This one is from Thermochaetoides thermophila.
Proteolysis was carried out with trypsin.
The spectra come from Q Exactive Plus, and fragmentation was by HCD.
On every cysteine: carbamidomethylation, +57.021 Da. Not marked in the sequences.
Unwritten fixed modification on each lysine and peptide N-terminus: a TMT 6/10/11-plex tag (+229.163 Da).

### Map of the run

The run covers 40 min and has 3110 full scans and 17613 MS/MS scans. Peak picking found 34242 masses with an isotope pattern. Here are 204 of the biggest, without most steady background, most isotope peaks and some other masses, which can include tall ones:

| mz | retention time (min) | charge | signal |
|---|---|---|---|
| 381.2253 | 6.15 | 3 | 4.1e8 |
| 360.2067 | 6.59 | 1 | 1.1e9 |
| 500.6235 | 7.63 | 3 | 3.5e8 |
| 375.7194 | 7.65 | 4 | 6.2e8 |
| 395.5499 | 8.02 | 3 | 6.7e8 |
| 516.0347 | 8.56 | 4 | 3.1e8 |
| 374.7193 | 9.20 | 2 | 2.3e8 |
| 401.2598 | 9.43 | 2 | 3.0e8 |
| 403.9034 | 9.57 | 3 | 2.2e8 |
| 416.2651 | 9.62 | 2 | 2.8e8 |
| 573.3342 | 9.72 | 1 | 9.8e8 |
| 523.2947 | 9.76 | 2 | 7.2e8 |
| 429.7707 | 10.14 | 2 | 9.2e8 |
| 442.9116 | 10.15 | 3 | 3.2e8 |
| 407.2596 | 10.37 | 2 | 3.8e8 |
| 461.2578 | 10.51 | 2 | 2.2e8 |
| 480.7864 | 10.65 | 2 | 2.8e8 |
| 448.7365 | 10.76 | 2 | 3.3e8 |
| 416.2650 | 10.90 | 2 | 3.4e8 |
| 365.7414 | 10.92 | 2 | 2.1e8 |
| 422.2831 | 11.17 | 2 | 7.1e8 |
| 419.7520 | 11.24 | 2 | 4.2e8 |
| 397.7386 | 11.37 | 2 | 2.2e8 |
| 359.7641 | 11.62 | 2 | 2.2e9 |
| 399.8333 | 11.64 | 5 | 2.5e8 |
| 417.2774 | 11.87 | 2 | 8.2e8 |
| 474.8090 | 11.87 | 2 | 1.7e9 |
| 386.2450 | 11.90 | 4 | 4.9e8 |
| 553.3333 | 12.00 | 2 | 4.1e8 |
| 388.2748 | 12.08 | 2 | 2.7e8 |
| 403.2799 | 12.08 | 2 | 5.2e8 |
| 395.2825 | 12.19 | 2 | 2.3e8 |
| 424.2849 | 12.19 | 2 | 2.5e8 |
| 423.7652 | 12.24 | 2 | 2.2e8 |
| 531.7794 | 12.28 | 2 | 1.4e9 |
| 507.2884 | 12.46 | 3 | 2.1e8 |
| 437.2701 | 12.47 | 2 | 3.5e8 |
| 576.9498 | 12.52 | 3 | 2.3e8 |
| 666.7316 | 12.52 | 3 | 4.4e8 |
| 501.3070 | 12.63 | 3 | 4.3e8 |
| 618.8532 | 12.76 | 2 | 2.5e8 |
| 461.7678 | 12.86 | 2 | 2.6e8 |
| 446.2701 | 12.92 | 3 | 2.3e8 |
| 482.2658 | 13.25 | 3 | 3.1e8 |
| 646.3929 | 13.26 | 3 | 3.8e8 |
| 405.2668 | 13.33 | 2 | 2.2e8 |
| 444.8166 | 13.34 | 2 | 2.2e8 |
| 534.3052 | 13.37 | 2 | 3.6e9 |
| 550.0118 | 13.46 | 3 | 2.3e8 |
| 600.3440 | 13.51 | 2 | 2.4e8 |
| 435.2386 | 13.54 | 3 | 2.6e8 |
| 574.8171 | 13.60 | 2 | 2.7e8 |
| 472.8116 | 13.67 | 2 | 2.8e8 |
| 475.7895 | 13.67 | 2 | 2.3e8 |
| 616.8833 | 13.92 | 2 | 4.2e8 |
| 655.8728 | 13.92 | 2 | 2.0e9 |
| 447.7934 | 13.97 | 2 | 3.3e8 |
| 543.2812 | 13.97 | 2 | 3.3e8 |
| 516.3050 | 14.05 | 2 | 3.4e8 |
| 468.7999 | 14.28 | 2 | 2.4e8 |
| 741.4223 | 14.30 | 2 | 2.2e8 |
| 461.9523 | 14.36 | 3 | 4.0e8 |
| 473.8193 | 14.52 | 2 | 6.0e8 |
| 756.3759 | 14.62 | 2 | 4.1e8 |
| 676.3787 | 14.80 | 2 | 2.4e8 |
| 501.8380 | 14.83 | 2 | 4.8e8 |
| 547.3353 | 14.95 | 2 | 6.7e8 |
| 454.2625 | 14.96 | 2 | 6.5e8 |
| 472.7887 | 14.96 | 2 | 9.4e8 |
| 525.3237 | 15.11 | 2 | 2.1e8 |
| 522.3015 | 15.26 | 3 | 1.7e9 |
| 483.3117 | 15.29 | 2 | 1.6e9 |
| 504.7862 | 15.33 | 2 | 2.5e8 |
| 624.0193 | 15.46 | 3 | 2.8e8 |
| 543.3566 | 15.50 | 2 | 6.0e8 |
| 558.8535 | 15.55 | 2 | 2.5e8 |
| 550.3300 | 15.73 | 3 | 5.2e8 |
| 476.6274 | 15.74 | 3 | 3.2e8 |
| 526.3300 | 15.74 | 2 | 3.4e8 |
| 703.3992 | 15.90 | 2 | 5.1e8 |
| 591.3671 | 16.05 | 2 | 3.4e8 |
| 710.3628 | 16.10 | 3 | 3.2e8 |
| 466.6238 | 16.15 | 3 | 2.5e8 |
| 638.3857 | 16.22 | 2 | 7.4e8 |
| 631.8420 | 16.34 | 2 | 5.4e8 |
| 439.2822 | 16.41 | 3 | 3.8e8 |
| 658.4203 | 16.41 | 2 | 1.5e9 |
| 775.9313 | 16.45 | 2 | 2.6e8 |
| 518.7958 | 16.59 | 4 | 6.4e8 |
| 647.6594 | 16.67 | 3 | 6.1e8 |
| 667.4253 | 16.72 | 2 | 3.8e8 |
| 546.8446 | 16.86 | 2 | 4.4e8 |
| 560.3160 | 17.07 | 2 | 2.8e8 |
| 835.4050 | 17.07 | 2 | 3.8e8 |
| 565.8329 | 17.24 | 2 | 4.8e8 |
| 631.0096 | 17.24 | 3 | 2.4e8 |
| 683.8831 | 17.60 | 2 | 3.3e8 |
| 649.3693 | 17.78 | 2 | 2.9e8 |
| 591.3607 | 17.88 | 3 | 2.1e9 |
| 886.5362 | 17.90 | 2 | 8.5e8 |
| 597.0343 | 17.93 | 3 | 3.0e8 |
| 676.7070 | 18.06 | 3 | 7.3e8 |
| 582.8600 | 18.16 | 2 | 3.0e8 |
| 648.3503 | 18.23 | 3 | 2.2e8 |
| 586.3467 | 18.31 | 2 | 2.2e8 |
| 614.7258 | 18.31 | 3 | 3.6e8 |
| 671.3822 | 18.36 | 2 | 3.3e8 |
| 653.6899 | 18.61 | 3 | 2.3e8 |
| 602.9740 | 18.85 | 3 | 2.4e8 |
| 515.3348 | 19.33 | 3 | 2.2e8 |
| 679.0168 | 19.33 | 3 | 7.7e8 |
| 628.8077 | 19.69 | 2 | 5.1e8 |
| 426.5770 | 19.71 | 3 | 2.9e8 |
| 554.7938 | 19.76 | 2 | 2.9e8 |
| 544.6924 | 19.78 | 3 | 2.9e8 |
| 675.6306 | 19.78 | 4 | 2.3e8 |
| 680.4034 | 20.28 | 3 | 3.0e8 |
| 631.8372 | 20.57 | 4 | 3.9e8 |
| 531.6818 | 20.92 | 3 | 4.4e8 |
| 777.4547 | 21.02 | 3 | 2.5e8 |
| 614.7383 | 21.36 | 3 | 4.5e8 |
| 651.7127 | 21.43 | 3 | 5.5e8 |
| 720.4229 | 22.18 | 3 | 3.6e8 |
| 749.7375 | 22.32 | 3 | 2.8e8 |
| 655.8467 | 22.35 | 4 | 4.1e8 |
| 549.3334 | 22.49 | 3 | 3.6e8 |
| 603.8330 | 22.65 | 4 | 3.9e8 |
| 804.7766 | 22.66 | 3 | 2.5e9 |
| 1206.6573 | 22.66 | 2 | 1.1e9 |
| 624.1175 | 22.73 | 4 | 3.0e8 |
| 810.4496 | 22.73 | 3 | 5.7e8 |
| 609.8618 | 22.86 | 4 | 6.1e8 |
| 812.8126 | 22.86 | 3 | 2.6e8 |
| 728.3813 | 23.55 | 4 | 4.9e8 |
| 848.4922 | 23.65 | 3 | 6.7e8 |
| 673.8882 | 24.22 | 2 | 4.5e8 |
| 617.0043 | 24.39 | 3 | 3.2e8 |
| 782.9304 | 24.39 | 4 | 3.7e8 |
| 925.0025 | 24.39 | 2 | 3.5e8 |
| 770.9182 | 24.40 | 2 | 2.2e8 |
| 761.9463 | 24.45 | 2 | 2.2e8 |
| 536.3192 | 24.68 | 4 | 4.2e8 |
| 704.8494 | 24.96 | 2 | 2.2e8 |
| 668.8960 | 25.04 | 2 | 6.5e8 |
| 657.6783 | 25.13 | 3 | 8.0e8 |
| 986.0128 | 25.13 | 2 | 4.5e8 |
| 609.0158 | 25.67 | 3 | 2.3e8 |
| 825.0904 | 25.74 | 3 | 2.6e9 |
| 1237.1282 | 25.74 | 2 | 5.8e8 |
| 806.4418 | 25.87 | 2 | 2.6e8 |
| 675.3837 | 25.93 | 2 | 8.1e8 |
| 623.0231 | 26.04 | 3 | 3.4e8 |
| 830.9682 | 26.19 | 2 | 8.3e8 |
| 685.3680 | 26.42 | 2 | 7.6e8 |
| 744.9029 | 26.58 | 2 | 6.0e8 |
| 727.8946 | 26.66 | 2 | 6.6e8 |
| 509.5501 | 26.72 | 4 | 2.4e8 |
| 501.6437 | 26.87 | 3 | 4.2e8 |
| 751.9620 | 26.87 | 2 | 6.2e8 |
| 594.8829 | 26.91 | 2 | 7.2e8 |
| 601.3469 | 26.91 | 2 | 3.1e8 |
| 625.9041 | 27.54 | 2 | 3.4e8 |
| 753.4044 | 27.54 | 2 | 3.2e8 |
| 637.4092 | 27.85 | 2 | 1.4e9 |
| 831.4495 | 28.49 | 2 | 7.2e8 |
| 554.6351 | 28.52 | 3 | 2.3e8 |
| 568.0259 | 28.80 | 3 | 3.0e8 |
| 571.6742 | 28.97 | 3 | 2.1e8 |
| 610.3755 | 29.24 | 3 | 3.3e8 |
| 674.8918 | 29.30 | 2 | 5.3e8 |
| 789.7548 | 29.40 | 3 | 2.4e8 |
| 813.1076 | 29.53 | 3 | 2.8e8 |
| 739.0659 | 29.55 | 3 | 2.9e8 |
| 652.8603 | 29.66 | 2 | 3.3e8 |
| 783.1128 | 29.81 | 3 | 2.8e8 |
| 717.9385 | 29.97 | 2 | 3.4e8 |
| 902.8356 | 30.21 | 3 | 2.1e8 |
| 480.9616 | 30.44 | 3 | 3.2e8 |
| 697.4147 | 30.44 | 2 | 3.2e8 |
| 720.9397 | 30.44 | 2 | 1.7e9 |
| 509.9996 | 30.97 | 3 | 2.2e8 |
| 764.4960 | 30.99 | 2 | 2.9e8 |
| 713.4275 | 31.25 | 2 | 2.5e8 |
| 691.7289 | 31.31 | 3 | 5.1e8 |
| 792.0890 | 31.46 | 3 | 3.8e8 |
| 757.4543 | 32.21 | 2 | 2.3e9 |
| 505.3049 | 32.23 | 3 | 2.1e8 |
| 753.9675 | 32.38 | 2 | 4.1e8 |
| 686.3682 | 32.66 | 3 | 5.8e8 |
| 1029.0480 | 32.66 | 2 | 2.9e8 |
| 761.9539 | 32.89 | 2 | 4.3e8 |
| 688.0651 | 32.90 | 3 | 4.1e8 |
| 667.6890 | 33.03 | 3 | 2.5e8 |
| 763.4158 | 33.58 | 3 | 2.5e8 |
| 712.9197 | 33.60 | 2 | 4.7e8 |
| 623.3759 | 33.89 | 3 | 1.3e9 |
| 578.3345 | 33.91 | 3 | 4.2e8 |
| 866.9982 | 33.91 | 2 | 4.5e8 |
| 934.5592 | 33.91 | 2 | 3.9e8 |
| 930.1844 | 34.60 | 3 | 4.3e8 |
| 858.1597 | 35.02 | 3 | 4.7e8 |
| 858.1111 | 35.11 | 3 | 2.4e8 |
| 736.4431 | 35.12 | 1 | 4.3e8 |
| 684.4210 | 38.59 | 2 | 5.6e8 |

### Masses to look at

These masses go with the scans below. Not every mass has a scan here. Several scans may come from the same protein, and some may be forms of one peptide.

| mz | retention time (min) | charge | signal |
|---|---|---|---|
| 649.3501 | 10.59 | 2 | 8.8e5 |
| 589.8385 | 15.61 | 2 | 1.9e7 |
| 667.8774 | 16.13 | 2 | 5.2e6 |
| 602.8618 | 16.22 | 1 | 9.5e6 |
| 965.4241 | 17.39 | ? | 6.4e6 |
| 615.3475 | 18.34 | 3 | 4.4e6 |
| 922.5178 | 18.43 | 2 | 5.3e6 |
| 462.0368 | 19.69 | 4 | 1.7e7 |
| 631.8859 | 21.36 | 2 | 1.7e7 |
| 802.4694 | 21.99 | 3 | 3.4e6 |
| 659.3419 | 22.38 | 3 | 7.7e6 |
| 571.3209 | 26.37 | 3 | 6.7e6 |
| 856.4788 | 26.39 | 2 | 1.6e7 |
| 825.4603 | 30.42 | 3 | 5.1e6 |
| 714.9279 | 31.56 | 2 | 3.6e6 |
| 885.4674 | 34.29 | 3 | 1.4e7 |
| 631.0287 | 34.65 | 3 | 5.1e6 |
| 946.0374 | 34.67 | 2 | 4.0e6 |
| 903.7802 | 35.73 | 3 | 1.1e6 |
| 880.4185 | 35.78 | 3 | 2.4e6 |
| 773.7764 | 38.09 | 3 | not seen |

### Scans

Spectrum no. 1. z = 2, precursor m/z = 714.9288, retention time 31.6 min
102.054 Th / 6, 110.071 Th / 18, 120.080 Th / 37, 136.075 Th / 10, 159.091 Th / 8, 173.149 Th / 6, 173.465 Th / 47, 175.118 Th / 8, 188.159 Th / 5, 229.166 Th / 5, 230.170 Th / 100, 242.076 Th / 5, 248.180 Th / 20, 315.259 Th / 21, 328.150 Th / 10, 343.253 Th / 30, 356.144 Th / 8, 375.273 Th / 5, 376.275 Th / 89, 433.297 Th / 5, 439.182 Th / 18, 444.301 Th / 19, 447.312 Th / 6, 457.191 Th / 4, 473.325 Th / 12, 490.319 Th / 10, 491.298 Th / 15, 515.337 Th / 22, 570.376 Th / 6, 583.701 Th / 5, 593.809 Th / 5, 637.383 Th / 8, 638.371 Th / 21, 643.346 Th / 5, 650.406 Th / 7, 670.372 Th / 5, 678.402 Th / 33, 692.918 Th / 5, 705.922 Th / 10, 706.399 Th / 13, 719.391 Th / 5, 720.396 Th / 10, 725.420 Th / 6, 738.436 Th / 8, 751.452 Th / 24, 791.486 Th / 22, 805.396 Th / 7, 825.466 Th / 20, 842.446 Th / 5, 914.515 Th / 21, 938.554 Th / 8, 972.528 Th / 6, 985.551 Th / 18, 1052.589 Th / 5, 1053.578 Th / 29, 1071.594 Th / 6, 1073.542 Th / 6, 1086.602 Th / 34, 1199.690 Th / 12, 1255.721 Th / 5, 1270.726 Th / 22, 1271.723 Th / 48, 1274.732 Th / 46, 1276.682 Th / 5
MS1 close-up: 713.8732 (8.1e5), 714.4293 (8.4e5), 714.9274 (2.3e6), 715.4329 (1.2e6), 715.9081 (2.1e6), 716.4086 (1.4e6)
Call: LTAYLFDK 99%
From: Zinc finger domain-containing protein (CTHT_0071740, G0SFQ6, Chaetomium thermophilum)
Fragment matches:
230.17	cleaved tag
376.28	y1
120.08	imm. F
1086.60	y7
678.40	b4
343.25	b1
1053.58	b7
751.45	y4
515.34	b3
791.49	b5
638.37	y3
315.26	a1
914.52	y5
444.30	b2
985.55	y6
491.30	y2
136.08	imm. Y
705.92	precursor-H2O++
938.55	b6
650.41	a4

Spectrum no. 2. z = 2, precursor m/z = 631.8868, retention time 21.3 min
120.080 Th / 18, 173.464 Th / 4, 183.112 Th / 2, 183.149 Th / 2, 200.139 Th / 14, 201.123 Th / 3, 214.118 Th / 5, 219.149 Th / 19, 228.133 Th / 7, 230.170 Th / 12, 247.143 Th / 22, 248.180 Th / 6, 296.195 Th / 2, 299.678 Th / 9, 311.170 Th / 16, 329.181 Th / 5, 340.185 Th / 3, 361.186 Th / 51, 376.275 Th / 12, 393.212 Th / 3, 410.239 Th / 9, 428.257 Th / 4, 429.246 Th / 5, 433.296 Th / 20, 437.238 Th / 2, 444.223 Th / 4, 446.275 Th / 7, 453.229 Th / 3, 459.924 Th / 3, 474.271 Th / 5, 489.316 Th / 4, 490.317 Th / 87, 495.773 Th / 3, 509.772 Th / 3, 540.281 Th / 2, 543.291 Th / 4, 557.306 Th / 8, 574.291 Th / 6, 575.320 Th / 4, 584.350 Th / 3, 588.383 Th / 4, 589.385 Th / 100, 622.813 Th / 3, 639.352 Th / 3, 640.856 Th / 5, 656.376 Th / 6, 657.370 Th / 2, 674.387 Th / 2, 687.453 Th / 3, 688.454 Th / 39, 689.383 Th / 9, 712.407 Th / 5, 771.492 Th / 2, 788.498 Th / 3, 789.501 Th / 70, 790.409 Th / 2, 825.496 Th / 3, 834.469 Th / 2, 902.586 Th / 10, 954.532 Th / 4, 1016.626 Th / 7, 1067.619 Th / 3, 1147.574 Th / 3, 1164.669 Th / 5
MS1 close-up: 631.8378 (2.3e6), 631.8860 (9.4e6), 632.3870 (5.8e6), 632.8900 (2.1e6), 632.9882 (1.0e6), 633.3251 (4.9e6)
Call: no peptide assigned

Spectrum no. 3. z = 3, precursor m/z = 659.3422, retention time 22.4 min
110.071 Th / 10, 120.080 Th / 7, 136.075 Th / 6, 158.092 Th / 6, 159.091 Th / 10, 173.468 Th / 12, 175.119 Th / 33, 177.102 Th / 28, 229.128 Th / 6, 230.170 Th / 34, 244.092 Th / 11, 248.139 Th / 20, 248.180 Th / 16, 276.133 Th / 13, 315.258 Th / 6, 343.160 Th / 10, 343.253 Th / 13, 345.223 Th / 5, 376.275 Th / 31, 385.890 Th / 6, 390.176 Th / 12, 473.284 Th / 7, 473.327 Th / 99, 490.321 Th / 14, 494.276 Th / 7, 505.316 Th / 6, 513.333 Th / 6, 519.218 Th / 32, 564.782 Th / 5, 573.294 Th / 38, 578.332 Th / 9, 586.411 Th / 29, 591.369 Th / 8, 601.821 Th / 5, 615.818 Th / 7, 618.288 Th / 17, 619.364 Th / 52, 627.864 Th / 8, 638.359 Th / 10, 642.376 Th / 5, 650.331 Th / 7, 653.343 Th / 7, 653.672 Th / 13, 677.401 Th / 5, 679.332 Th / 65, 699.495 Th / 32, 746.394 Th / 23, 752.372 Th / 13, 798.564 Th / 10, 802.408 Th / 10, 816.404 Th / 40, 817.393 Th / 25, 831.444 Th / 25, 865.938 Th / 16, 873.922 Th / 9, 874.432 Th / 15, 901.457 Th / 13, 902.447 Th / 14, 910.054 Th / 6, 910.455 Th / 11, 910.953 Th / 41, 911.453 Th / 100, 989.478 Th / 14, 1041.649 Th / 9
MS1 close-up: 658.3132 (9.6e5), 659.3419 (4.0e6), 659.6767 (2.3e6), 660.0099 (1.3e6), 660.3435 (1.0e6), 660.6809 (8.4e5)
Call: LFEPDRNESWQVAR 99%
From: FAD-binding domain-containing protein (CTHT_0020470, G0S3C0, Chaetomium thermophilum)
Fragment matches:
679.33	y11++
619.36	b3
816.40	b11++
573.29	y9++
230.17	cleaved tag
175.12	y1
817.39	y13++
831.44	b5
746.39	y6
865.94	b12++
490.32	b2
989.48	y8
901.46	b13++
653.67	precursor-NH3+++
343.25	b1
752.37	b10++
244.09	internal NE
159.09	imm. W
591.37	a3
615.82	b8++
494.28	b6++
473.28	y4
653.34	precursor-H2O+++
120.08	imm. F
650.33	b9-H2O++
229.13	y2-NH3
315.26	a1
158.09	y1-NH3
345.22	y3
564.78	y9-NH3++

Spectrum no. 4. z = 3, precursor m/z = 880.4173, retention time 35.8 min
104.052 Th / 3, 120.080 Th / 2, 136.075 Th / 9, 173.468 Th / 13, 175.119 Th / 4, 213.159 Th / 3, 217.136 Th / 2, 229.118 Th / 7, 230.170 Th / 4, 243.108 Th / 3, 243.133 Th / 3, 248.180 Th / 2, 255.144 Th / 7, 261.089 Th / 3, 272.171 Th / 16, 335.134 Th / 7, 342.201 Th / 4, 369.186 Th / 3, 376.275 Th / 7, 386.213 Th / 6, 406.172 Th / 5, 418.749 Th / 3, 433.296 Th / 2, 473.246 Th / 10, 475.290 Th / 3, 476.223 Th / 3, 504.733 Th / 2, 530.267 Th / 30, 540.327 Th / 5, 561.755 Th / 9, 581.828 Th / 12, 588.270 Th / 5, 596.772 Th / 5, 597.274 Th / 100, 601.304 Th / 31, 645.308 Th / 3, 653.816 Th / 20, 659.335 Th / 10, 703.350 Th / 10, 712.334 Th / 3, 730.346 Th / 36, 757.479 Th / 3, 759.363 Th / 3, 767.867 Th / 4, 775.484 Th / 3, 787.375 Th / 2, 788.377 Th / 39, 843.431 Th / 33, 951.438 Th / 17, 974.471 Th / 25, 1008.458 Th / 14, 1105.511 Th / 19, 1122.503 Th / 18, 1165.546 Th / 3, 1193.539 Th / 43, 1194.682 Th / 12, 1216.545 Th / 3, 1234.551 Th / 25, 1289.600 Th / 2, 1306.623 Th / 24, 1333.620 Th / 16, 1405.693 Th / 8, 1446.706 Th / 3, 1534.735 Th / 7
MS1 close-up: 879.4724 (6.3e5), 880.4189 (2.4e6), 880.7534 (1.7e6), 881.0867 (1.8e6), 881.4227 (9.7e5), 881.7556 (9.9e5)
Call: ENWEYGNALVEMMLEAGSNPR 99%
From: Putative ankyrin repeat protein (CTHT_0015010, G0S1V9, Chaetomium thermophilum)
Fragment matches:
1193.54	b8
788.38	b4
730.35	y7
843.43	y8
601.30	y6
530.27	y5
1234.55	y11
974.47	y9
1306.62	b9
1105.51	y10
1122.50	b7
951.44	b5
272.17	y2
1333.62	y12
1008.46	b6
473.25	y4
659.34	b3
136.08	imm. Y
1405.69	b10
255.14	y2-NH3
335.13	internal YGN
229.12	internal VE
1534.74	b11
386.21	y3
406.17	internal YGNA
230.17	cleaved tag
175.12	y1
342.20	internal LVE
1446.71	y13
712.33	y7-H2O
213.16	internal LV
1216.55	y11-H2O
243.11	internal GNA
1165.55	a8
104.05	imm. M
369.19	y3-NH3
261.09	internal EM
243.13	internal LE
1289.60	b9-NH3

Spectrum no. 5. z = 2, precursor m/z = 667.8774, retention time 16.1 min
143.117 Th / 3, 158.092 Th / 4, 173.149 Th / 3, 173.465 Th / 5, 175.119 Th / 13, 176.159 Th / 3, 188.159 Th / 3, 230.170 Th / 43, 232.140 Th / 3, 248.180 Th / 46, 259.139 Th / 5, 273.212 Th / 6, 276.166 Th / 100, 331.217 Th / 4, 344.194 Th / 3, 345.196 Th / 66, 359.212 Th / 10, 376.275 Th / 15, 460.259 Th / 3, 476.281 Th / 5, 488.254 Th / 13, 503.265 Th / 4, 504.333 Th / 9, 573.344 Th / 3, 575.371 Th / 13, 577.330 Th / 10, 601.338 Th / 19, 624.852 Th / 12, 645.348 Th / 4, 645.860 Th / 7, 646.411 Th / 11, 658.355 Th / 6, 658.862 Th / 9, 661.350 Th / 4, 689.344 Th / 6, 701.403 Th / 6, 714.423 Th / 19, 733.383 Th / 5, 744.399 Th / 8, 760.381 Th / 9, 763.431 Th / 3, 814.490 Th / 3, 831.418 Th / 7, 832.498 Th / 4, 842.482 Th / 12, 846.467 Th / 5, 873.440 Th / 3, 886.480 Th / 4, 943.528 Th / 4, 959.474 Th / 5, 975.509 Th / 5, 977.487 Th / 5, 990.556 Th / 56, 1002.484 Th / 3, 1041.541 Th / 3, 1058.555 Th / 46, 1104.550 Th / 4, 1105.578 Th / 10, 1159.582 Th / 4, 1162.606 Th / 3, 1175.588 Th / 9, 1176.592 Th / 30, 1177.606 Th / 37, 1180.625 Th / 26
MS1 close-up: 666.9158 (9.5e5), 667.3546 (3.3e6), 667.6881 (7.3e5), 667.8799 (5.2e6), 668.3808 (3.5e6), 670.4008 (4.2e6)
Call: N[Deamidated]GTWAAQK 99%
From: RNA binding protein (CTHT_0023360, G0S4S5, Chaetomium thermophilum)
Fragment matches:
345.20	b1
990.56	y7
230.17	cleaved tag
376.28	y1
575.37	y3
646.41	y4
504.33	y2
760.38	b5
831.42	b6
689.34	b4
959.47	b7
503.27	b3
661.35	a4

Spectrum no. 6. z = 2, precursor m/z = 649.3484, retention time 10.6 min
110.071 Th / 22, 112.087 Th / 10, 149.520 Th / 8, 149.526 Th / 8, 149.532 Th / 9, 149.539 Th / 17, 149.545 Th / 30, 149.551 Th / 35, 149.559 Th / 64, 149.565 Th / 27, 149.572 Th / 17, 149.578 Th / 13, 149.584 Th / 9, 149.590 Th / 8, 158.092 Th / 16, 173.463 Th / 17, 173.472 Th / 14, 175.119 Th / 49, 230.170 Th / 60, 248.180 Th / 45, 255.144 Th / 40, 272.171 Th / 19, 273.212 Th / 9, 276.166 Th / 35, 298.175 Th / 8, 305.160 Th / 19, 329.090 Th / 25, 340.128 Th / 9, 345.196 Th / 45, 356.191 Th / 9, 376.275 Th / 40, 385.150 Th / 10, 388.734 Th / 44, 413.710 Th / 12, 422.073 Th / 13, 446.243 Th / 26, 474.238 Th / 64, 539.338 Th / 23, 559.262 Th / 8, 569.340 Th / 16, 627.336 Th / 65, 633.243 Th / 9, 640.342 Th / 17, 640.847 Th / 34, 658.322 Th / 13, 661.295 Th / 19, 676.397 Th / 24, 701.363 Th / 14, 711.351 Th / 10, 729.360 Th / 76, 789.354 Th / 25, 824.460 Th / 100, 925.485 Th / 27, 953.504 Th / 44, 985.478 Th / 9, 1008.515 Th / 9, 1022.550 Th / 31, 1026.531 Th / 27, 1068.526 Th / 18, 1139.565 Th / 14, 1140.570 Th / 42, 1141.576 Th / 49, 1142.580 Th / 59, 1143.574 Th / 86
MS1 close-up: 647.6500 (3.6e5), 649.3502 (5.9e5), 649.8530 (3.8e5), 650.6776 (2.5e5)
Call: DEPSAPVTPR 99%
From: RING zinc finger-like domain-containing protein (CTHT_0009790, G0S0F0, Chaetomium thermophilum)
Fragment matches:
824.46	y8
729.36	b5
474.24	b2
230.17	cleaved tag
175.12	y1
345.20	b1
953.50	y9
255.14	y2-NH3
276.17	y5-H2O++
925.49	b7
1026.53	b8
446.24	a2
272.17	y2
640.34	precursor-H2O++
158.09	y1-NH3
569.34	y5
701.36	a5
658.32	b4
112.09	imm. R-NH3
711.35	b5-H2O
356.19	y3-NH3
1008.52	b8-H2O
298.18	internal PVT

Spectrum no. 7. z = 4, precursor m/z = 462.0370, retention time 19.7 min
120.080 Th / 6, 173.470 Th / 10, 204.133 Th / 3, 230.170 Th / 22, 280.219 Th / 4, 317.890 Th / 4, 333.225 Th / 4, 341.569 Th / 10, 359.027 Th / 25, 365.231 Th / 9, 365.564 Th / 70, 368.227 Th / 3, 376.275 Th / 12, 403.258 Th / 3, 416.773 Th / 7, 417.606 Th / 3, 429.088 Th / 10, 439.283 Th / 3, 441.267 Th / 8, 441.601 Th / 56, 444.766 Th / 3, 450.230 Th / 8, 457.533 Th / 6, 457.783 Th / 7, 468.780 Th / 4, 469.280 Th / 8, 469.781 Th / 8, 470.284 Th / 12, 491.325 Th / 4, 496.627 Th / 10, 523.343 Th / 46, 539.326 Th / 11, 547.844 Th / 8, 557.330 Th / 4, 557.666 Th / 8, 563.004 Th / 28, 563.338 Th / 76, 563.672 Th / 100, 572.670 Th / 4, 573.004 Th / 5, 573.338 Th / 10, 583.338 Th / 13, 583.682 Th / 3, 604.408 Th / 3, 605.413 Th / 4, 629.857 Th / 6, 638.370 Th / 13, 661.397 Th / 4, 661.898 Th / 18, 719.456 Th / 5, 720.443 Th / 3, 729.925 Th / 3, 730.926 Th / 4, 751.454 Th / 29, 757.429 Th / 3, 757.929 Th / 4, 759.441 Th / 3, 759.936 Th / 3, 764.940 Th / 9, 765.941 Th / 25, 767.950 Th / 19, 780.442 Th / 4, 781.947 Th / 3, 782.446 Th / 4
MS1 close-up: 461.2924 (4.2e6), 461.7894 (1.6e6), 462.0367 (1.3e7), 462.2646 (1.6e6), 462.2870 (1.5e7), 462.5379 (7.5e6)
Call: none found

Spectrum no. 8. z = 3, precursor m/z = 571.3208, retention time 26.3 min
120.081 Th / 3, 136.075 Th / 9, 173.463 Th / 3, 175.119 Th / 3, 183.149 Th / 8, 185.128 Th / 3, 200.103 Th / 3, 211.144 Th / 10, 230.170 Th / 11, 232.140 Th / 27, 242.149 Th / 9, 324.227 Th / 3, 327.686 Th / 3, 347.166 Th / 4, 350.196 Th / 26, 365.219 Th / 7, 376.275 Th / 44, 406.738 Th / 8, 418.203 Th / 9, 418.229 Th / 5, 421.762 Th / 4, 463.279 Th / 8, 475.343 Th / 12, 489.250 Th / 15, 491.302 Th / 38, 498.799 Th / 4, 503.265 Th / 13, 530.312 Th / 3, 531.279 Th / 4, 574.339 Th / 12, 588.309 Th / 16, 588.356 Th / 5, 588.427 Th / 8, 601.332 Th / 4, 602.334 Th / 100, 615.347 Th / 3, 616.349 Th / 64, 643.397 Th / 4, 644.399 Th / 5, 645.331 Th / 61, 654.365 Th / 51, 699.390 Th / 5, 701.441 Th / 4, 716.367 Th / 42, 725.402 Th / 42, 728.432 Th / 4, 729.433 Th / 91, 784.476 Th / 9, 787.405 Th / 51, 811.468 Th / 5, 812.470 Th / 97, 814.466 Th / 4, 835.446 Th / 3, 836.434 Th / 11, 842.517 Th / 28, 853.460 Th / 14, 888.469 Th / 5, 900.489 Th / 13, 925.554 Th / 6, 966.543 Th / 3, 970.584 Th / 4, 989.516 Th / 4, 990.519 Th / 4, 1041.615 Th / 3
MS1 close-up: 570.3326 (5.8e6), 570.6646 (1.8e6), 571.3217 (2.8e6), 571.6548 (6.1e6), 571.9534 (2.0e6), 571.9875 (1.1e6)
Call: DSGIPLIAAGGIADGR 99%
From: Nitronate monooxygenase domain-containing protein (CTHT_0074680, G0SI66, Chaetomium thermophilum)
Fragment matches:
602.33	b4
812.47	b6
645.33	y7
787.41	y9
716.37	y8
232.14	y2
588.31	y6
489.25	b3
900.49	y10
574.34	a4
230.17	cleaved tag
211.14	internal IP
784.48	a6
418.20	y4
242.15	internal GIA
183.15	internal IP-CO
925.55	b7
699.39	b5
347.17	y3
324.23	internal IPL
185.13	internal IA
200.10	internal AAG
175.12	y1

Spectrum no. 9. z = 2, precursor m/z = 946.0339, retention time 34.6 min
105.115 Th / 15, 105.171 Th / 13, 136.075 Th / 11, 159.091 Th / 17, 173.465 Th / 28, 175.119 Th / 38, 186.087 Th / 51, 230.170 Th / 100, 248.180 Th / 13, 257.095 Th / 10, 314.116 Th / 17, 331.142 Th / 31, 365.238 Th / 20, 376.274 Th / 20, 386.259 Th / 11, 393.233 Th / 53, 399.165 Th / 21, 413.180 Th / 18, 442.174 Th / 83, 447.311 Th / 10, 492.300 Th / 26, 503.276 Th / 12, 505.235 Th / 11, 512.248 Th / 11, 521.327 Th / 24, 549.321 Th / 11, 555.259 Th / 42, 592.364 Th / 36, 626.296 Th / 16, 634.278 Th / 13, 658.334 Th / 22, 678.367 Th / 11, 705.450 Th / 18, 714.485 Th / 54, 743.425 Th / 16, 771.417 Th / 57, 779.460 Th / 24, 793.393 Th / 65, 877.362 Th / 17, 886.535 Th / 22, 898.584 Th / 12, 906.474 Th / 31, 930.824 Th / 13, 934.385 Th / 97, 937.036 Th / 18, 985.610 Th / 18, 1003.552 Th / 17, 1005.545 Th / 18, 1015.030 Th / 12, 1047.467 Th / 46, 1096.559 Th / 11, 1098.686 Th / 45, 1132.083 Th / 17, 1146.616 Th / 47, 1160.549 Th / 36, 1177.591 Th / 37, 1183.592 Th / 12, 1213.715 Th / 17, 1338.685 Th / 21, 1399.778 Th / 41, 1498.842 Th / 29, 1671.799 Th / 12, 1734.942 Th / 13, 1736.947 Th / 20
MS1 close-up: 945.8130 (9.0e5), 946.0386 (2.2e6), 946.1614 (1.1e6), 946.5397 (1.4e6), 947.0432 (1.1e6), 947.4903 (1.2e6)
Call: YVGEDIVGDTVLLLR 90%
From: RING-type E3 ubiquitin transferase (CTHT_0000320, G0RXT5, Chaetomium thermophilum)
Fragment matches:
230.17	cleaved tag
793.39	b5
714.49	y6
393.23	b1
1098.69	y10
1399.78	y13
175.12	y1
1177.59	b9
906.47	b6
1498.84	y14
492.30	b2
521.33	a3
886.54	y8
365.24	a1
1005.55	b7
937.04	precursor-H2O++
985.61	y9
1213.72	y11
136.08	imm. Y
549.32	b3
678.37	b4
Likely co-fragmented peptide: ADNAGIPWEYFNLISHGFQAK (3+), giving y1 376.27, y2 447.31, b5 658.33, b6 771.42, y5 779.46, y7 1003.55, b9 1183.59

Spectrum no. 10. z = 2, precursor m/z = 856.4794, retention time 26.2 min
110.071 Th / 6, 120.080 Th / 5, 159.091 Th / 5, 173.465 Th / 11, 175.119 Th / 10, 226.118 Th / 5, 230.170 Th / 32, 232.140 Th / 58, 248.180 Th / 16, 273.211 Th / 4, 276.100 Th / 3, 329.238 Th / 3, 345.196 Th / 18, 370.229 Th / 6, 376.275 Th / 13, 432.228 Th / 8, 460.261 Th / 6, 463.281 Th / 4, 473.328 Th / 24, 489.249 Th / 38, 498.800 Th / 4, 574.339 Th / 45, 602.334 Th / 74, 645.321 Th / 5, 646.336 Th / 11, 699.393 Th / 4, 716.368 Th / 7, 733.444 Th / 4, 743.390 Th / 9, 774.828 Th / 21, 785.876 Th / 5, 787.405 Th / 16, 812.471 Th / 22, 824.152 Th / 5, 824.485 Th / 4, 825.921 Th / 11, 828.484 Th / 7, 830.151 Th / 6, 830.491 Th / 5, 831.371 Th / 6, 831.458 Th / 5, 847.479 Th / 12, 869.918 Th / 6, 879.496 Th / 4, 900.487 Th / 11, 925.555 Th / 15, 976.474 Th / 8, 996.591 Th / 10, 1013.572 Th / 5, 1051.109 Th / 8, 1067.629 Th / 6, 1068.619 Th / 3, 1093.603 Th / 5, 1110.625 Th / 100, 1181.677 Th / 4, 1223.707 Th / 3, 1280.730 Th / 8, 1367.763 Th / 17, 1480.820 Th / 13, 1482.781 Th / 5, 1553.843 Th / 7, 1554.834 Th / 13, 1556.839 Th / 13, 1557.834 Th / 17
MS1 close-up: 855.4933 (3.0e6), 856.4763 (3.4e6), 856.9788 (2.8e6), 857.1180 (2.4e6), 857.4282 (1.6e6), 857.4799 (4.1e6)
Same neutral mass as scan 8, in a different charge state and at about the same time. The peaks in common include that scan's b5, b6, b7, y1, y2, y8, y9 and y10.
Call: DSGIPLIAAGGIADGR 99%
From: Nitronate monooxygenase domain-containing protein (CTHT_0074680, G0SI66, Chaetomium thermophilum)
Fragment matches:
1110.63	y12
602.33	b4
232.14	y2
574.34	a4
489.25	b3
230.17	cleaved tag
812.47	b6
345.20	b1
1367.76	y15
787.41	y9
925.56	b7
1480.82	b14
847.48	precursor-H2O++
900.49	y10
175.12	y1
996.59	b8
1280.73	y14
432.23	b2
716.37	y8
1067.63	b9
1093.60	y12-NH3
1013.57	y11
699.39	b5
1181.68	b11
1223.71	y13

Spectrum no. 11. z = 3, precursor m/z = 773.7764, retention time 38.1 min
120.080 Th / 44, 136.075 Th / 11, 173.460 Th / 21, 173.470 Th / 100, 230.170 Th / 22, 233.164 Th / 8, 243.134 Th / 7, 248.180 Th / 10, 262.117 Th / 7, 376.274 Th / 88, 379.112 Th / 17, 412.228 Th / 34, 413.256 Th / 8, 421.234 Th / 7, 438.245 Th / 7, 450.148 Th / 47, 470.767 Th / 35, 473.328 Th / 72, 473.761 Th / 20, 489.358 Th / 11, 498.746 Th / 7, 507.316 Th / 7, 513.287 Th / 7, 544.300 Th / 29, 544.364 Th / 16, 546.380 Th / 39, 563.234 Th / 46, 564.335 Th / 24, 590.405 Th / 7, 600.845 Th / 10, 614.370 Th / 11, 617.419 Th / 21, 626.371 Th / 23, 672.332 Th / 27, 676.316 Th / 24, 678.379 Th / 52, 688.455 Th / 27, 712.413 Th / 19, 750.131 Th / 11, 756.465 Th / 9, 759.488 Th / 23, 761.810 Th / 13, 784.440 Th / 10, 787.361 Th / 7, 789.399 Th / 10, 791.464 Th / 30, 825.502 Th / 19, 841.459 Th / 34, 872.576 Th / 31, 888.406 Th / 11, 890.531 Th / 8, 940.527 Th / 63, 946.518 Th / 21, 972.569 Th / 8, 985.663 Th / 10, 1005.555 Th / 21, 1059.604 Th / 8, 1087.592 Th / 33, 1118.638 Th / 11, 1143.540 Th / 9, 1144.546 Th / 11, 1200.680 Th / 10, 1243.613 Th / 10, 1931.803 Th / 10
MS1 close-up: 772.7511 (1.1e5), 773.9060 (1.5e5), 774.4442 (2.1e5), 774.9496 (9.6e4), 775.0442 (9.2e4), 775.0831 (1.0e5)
Call: DPAIGTGVFLLDVLNGMK picked at isotope +1 99%
From: Fimbrin (CTHT_0045270, G0S9B9, Chaetomium thermophilum)
Fragment matches:
376.27	y1
940.53	b8
678.38	y4
120.08	imm. F
841.46	b7
1087.59	b9
791.46	y5
564.34	y3
626.37	b4
230.17	cleaved tag
1005.56	y7
1118.64	y8
1200.68	b10
784.44	b6
1059.60	a9
890.53	y6
507.32	y2
513.29	b3

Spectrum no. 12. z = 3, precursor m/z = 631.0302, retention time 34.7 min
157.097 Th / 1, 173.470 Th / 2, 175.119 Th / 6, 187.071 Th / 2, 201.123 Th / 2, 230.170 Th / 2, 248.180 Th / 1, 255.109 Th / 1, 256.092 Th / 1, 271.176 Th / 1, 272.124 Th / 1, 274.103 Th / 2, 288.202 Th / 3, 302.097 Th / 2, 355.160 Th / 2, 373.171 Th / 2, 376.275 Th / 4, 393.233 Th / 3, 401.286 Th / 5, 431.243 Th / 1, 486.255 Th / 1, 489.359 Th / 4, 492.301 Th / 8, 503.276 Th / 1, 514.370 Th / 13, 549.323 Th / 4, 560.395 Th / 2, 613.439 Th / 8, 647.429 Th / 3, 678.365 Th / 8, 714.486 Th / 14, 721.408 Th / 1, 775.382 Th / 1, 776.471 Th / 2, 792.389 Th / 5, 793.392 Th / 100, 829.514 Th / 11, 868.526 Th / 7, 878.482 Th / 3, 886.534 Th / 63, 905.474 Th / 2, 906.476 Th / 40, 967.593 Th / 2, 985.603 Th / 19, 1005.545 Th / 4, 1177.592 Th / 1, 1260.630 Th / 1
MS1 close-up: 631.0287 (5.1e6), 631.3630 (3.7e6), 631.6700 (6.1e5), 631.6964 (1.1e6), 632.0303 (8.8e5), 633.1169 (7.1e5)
Same neutral mass as scan 9, at another charge and at about the same time. Shared peaks include scan 9's b5, b6, b7, b9, y1, y6, y8 and y9.
Call: YVGEDIVGDTVLLLR 99%
From: RING-type E3 ubiquitin transferase (CTHT_0000320, G0RXT5, Chaetomium thermophilum)
Fragment matches:
793.39	b5
886.53	y8
906.48	b6
985.60	y9
714.49	y6
514.37	y4
829.51	y7
613.44	y5
678.37	b4
492.30	b2
868.53	y8-H2O
175.12	y1
401.29	y3
549.32	b3
1005.55	b7
393.23	b1
878.48	a6
288.20	y2
230.17	cleaved tag
201.12	internal TV
373.17	internal VGDT
302.10	internal GED
967.59	y9-H2O
274.10	internal GDT
187.07	internal GE
272.12	internal VGD
271.18	y2-NH3
1260.63	b10-H2O
256.09	internal GDT-H2O
775.38	b5-H2O
157.10	internal VG
1177.59	b9

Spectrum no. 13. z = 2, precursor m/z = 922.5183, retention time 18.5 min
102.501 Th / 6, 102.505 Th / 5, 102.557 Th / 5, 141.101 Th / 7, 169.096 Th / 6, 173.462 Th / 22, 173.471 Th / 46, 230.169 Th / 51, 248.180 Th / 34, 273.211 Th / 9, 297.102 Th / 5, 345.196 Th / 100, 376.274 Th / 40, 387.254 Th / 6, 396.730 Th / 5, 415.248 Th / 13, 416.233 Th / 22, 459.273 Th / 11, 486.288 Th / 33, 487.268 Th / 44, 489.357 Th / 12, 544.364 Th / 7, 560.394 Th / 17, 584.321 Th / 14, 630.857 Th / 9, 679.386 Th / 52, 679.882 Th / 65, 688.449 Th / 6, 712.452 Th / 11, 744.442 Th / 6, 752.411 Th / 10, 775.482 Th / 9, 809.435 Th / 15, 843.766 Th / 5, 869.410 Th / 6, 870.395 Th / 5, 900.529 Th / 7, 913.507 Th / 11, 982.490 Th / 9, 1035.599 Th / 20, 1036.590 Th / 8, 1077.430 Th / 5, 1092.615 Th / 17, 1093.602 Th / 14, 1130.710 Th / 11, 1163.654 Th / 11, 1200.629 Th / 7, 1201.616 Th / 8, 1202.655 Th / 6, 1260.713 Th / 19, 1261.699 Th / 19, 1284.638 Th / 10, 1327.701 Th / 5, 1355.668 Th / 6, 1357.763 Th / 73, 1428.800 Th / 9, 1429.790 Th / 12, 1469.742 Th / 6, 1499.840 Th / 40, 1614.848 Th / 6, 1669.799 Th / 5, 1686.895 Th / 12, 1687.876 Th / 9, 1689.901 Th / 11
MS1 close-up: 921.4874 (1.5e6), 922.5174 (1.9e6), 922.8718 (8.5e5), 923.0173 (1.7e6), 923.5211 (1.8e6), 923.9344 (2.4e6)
Call: N[Deamidated]AAPPAGPYSQAIK 99%
From: Uncharacterized protein (CTHT_0059590, G0SET0, Chaetomium thermophilum)
Fragment matches:
345.20	b1
1357.76	y11
679.88	y11++ M+1
679.39	y11++
230.17	cleaved tag
487.27	b3
376.27	y1
1499.84	y13
416.23	b2
1035.60	y7
1260.71	y10
1092.62	y8
560.39	y3
809.44	b7
584.32	b4
489.36	y2
459.27	a3
1163.65	y9
913.51	precursor-H2O++
752.41	b6
1284.64	b11
630.86	y10++
1428.80	y12
775.48	y5
141.10	internal AP-CO
688.45	y4
1355.67	b12
169.10	internal AP

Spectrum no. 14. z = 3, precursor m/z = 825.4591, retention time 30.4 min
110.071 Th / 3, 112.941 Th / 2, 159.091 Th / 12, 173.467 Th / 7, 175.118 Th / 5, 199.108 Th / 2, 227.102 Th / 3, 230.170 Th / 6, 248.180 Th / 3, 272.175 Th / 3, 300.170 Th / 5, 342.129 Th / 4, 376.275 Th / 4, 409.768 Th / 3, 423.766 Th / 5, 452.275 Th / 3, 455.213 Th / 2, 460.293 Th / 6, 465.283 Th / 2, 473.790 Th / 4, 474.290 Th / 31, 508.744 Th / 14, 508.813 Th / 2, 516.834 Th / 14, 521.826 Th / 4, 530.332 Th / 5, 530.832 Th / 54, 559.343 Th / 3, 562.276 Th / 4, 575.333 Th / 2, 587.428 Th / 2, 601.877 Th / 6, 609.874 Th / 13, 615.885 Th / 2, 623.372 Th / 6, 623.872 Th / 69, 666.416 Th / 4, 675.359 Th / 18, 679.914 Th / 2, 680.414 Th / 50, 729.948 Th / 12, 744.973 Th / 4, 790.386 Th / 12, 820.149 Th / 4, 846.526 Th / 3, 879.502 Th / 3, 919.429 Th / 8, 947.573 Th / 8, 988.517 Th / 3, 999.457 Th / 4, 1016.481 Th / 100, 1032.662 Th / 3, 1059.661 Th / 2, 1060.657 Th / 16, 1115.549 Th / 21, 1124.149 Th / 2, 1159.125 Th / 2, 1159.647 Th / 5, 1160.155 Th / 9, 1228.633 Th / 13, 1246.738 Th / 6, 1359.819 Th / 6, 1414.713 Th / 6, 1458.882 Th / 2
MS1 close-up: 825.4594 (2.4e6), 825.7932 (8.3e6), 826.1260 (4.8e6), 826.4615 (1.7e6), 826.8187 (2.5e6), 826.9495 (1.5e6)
Call: KMGATIWLVPEDICQVR 99%
From: Fimbrin (CTHT_0045270, G0S9B9, Chaetomium thermophilum)
Fragment matches:
1016.48	y8
623.87	b7++
530.83	b6++
680.41	b8++
474.29	b5++
1115.55	y9
675.36	y5
1060.66	b6
508.74	y8++
1228.63	y10
790.39	y6
729.95	b9++
159.09	imm. W
919.43	y7
947.57	b5
1246.74	b7
230.17	cleaved tag
1414.71	y11
1359.82	b8
175.12	y1
423.77	b4++
300.17	internal IW
999.46	y8-NH3
562.28	y4
342.13	internal PED
521.83	b6-H2O++
272.18	internal IW-CO
1032.66	a6
846.53	b4
227.10	internal PE
199.11	internal PE-CO
1458.88	b9
587.43	b1
455.21	internal PEDI
465.28	b5-H2O++

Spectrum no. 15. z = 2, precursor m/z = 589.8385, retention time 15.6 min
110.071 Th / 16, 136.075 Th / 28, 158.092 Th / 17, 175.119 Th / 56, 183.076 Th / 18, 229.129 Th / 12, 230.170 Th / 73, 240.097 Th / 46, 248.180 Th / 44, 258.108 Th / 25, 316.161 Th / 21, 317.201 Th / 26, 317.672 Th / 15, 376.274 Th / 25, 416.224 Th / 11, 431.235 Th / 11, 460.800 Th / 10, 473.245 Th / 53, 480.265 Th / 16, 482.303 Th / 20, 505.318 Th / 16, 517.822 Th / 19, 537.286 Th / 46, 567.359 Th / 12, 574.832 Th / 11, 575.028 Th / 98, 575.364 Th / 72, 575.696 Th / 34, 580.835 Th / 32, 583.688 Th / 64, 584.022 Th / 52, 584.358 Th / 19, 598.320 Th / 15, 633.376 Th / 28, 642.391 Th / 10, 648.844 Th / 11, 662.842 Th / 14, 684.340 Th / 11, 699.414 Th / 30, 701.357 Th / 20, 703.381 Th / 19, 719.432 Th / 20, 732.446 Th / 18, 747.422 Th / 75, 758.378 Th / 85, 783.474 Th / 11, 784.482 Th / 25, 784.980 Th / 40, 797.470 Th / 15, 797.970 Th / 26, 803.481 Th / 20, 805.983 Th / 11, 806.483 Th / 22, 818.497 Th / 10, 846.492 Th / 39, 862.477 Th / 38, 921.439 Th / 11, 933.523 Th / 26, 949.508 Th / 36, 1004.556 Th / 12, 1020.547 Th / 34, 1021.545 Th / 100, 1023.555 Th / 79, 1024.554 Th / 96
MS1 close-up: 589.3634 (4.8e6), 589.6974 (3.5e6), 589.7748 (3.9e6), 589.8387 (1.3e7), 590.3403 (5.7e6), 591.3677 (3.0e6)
Call: SYGPIVSAR 99%
From: RNA binding protein (CTHT_0023360, G0S4S5, Chaetomium thermophilum)
Fragment matches:
747.42	b5
230.17	cleaved tag
175.12	y1
537.29	b3
846.49	b6
862.48	y8
580.84	precursor-H2O++
699.41	y7
136.08	imm. Y
317.20	b1
933.52	b7
316.16	y3-NH3
719.43	a5
158.09	y1-NH3
480.27	b2
1004.56	b8
229.13	y2-NH3
642.39	y6
818.50	a6

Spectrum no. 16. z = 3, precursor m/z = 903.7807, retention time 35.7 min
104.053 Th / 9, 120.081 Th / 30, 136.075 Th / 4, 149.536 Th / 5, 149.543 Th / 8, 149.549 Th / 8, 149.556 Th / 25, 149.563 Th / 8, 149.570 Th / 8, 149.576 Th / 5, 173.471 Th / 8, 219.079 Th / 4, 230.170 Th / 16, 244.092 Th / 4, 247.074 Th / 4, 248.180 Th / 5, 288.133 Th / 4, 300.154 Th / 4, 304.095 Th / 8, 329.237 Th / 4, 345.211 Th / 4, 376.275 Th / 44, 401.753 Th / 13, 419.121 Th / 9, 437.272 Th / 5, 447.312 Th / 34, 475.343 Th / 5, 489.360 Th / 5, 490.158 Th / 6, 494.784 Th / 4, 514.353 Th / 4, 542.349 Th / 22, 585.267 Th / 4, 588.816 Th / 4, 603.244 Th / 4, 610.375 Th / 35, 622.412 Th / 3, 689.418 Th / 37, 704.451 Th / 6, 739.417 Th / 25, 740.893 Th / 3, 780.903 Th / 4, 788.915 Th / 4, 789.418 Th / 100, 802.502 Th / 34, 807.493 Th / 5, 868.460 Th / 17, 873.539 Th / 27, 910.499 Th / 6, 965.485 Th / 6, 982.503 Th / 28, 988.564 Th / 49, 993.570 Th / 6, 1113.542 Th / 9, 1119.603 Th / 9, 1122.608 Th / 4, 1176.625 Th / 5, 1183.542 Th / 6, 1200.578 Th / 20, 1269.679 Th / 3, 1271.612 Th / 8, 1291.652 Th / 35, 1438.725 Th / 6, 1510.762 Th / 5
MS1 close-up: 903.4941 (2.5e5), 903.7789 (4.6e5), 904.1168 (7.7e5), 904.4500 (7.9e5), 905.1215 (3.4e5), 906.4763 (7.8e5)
Call: VNVFLADMGDFASMNEEYAK 99%
From: Uncharacterized protein (CTHT_0059590, G0SET0, Chaetomium thermophilum)
Fragment matches:
988.56	b7
376.28	y1
689.42	b4
1291.65	b10
610.38	y3
447.31	y2
802.50	b5
120.08	imm. F
982.50	y6
873.54	b6
739.42	y4
542.35	b3
1200.58	y8
868.46	y5
230.17	cleaved tag
1119.60	b8
1113.54	y7
104.05	imm. M
419.12	internal DMGD
1271.61	y9
304.10	internal DMG
1438.73	b11
1183.54	y8-NH3
965.49	y6-NH3
1176.63	b9
329.24	b1
219.08	internal SM
136.08	imm. Y
247.07	internal DM
300.15	internal LAD
244.09	internal NE
514.35	a3

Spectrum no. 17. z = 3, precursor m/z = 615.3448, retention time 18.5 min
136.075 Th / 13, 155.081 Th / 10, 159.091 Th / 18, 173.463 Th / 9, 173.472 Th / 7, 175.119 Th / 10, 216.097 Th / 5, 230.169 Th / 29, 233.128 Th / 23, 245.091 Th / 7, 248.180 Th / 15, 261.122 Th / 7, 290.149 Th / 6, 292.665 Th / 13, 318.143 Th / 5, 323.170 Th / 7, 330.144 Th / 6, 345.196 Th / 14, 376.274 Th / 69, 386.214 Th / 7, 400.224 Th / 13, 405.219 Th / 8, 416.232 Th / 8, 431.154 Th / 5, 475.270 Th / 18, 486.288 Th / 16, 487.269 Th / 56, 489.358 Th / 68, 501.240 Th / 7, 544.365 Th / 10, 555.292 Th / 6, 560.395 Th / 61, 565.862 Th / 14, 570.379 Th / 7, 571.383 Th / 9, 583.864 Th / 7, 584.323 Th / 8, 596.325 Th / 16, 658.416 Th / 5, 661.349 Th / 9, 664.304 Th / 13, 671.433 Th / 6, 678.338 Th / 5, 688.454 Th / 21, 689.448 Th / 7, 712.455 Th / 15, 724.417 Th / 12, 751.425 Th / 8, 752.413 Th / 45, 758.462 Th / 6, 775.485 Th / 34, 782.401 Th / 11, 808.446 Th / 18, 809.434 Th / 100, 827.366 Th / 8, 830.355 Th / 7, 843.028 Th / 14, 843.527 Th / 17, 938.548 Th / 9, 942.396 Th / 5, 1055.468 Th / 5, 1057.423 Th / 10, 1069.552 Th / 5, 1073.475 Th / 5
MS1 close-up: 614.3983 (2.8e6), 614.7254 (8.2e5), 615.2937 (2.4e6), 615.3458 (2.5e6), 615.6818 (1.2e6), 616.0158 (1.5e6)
The same neutral mass as scan 13, in a different charge state and at about the same time. Shared peaks include scan 13's b4, b6, b7, y1, y2, y3, y4 and y5.
Call: N[Deamidated]AAPPAGPYSQAIK 99%
From: Uncharacterized protein (CTHT_0059590, G0SET0, Chaetomium thermophilum)
Fragment matches:
809.43	b7
376.27	y1
489.36	y2
560.40	y3
487.27	b3
752.41	b6
775.49	y5
230.17	cleaved tag
233.13	internal PY-CO
688.45	y4
345.20	b1
136.08	imm. Y
724.42	a6
155.08	internal GP
938.55	y6
584.32	b4
416.23	b2
261.12	internal PY
323.17	internal PPAG
671.43	y4-NH3
758.46	y5-NH3
216.10	internal SQ
1069.55	b9
318.14	internal GPY

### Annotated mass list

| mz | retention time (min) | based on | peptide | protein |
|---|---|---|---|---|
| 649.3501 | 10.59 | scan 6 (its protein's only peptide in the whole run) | DEPSAPVTPR | RING zinc finger-like domain-containing protein (G0S0F0) (rests on one peptide) |
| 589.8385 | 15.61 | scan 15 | SYGPIVSAR | RNA binding protein (G0S4S5) |
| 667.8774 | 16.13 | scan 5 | N[Deamidated]GTWAAQK | RNA binding protein (G0S4S5) |
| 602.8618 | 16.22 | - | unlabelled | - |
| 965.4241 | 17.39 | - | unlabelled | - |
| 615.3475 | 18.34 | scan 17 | N[Deamidated]AAPPAGPYSQAIK | Uncharacterized protein (G0SET0) |
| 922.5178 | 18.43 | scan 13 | N[Deamidated]AAPPAGPYSQAIK | Uncharacterized protein (G0SET0) |
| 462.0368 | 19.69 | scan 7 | unlabelled | - |
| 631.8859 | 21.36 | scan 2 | unlabelled | - |
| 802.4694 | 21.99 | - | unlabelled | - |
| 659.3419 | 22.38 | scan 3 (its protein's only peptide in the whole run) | LFEPDRNESWQVAR | FAD-binding domain-containing protein (G0S3C0) (rests on one peptide) |
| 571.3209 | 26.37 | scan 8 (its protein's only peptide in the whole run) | DSGIPLIAAGGIADGR | Nitronate monooxygenase domain-containing protein (G0SI66) (rests on one peptide) |
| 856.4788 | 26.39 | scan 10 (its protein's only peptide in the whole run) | DSGIPLIAAGGIADGR | Nitronate monooxygenase domain-containing protein (G0SI66) (rests on one peptide) |
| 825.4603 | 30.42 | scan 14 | KMGATIWLVPEDICQVR | Fimbrin (G0S9B9) |
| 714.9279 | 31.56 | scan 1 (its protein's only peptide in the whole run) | LTAYLFDK | Zinc finger domain-containing protein (G0SFQ6) (rests on one peptide) |
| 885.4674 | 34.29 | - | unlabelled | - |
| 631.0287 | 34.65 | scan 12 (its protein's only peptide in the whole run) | YVGEDIVGDTVLLLR | RING-type E3 ubiquitin transferase (G0RXT5) (rests on one peptide) |
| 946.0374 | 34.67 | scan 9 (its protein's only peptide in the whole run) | YVGEDIVGDTVLLLR | RING-type E3 ubiquitin transferase (G0RXT5) (rests on one peptide) |
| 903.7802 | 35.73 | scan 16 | VNVFLADMGDFASMNEEYAK | Uncharacterized protein (G0SET0) |
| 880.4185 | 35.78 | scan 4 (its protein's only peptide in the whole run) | ENWEYGNALVEMMLEAGSNPR | Putative ankyrin repeat protein (G0S1V9) (rests on one peptide) |
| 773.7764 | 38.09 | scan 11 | DPAIGTGVFLLDVLNGMK picked at isotope +1 | Fimbrin (G0S9B9) |

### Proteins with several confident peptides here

- Scans 5 and 15: 2 peptides of RNA binding protein (CTHT_0023360, G0S4S5, Chaetomium thermophilum). These scans cover residues 472-480 and 705-712 of its 1192 residues.
- Scans 11 and 14: 2 peptides of Fimbrin (CTHT_0045270, G0S9B9, Chaetomium thermophilum). These scans cover residues 566-583 and 614-630 of its 651 residues.
- Scans 13, 16 and 17: 2 peptides of Uncharacterized protein (CTHT_0059590, G0SET0, Chaetomium thermophilum). These scans cover residues 10-23 and 75-94 of its 264 residues.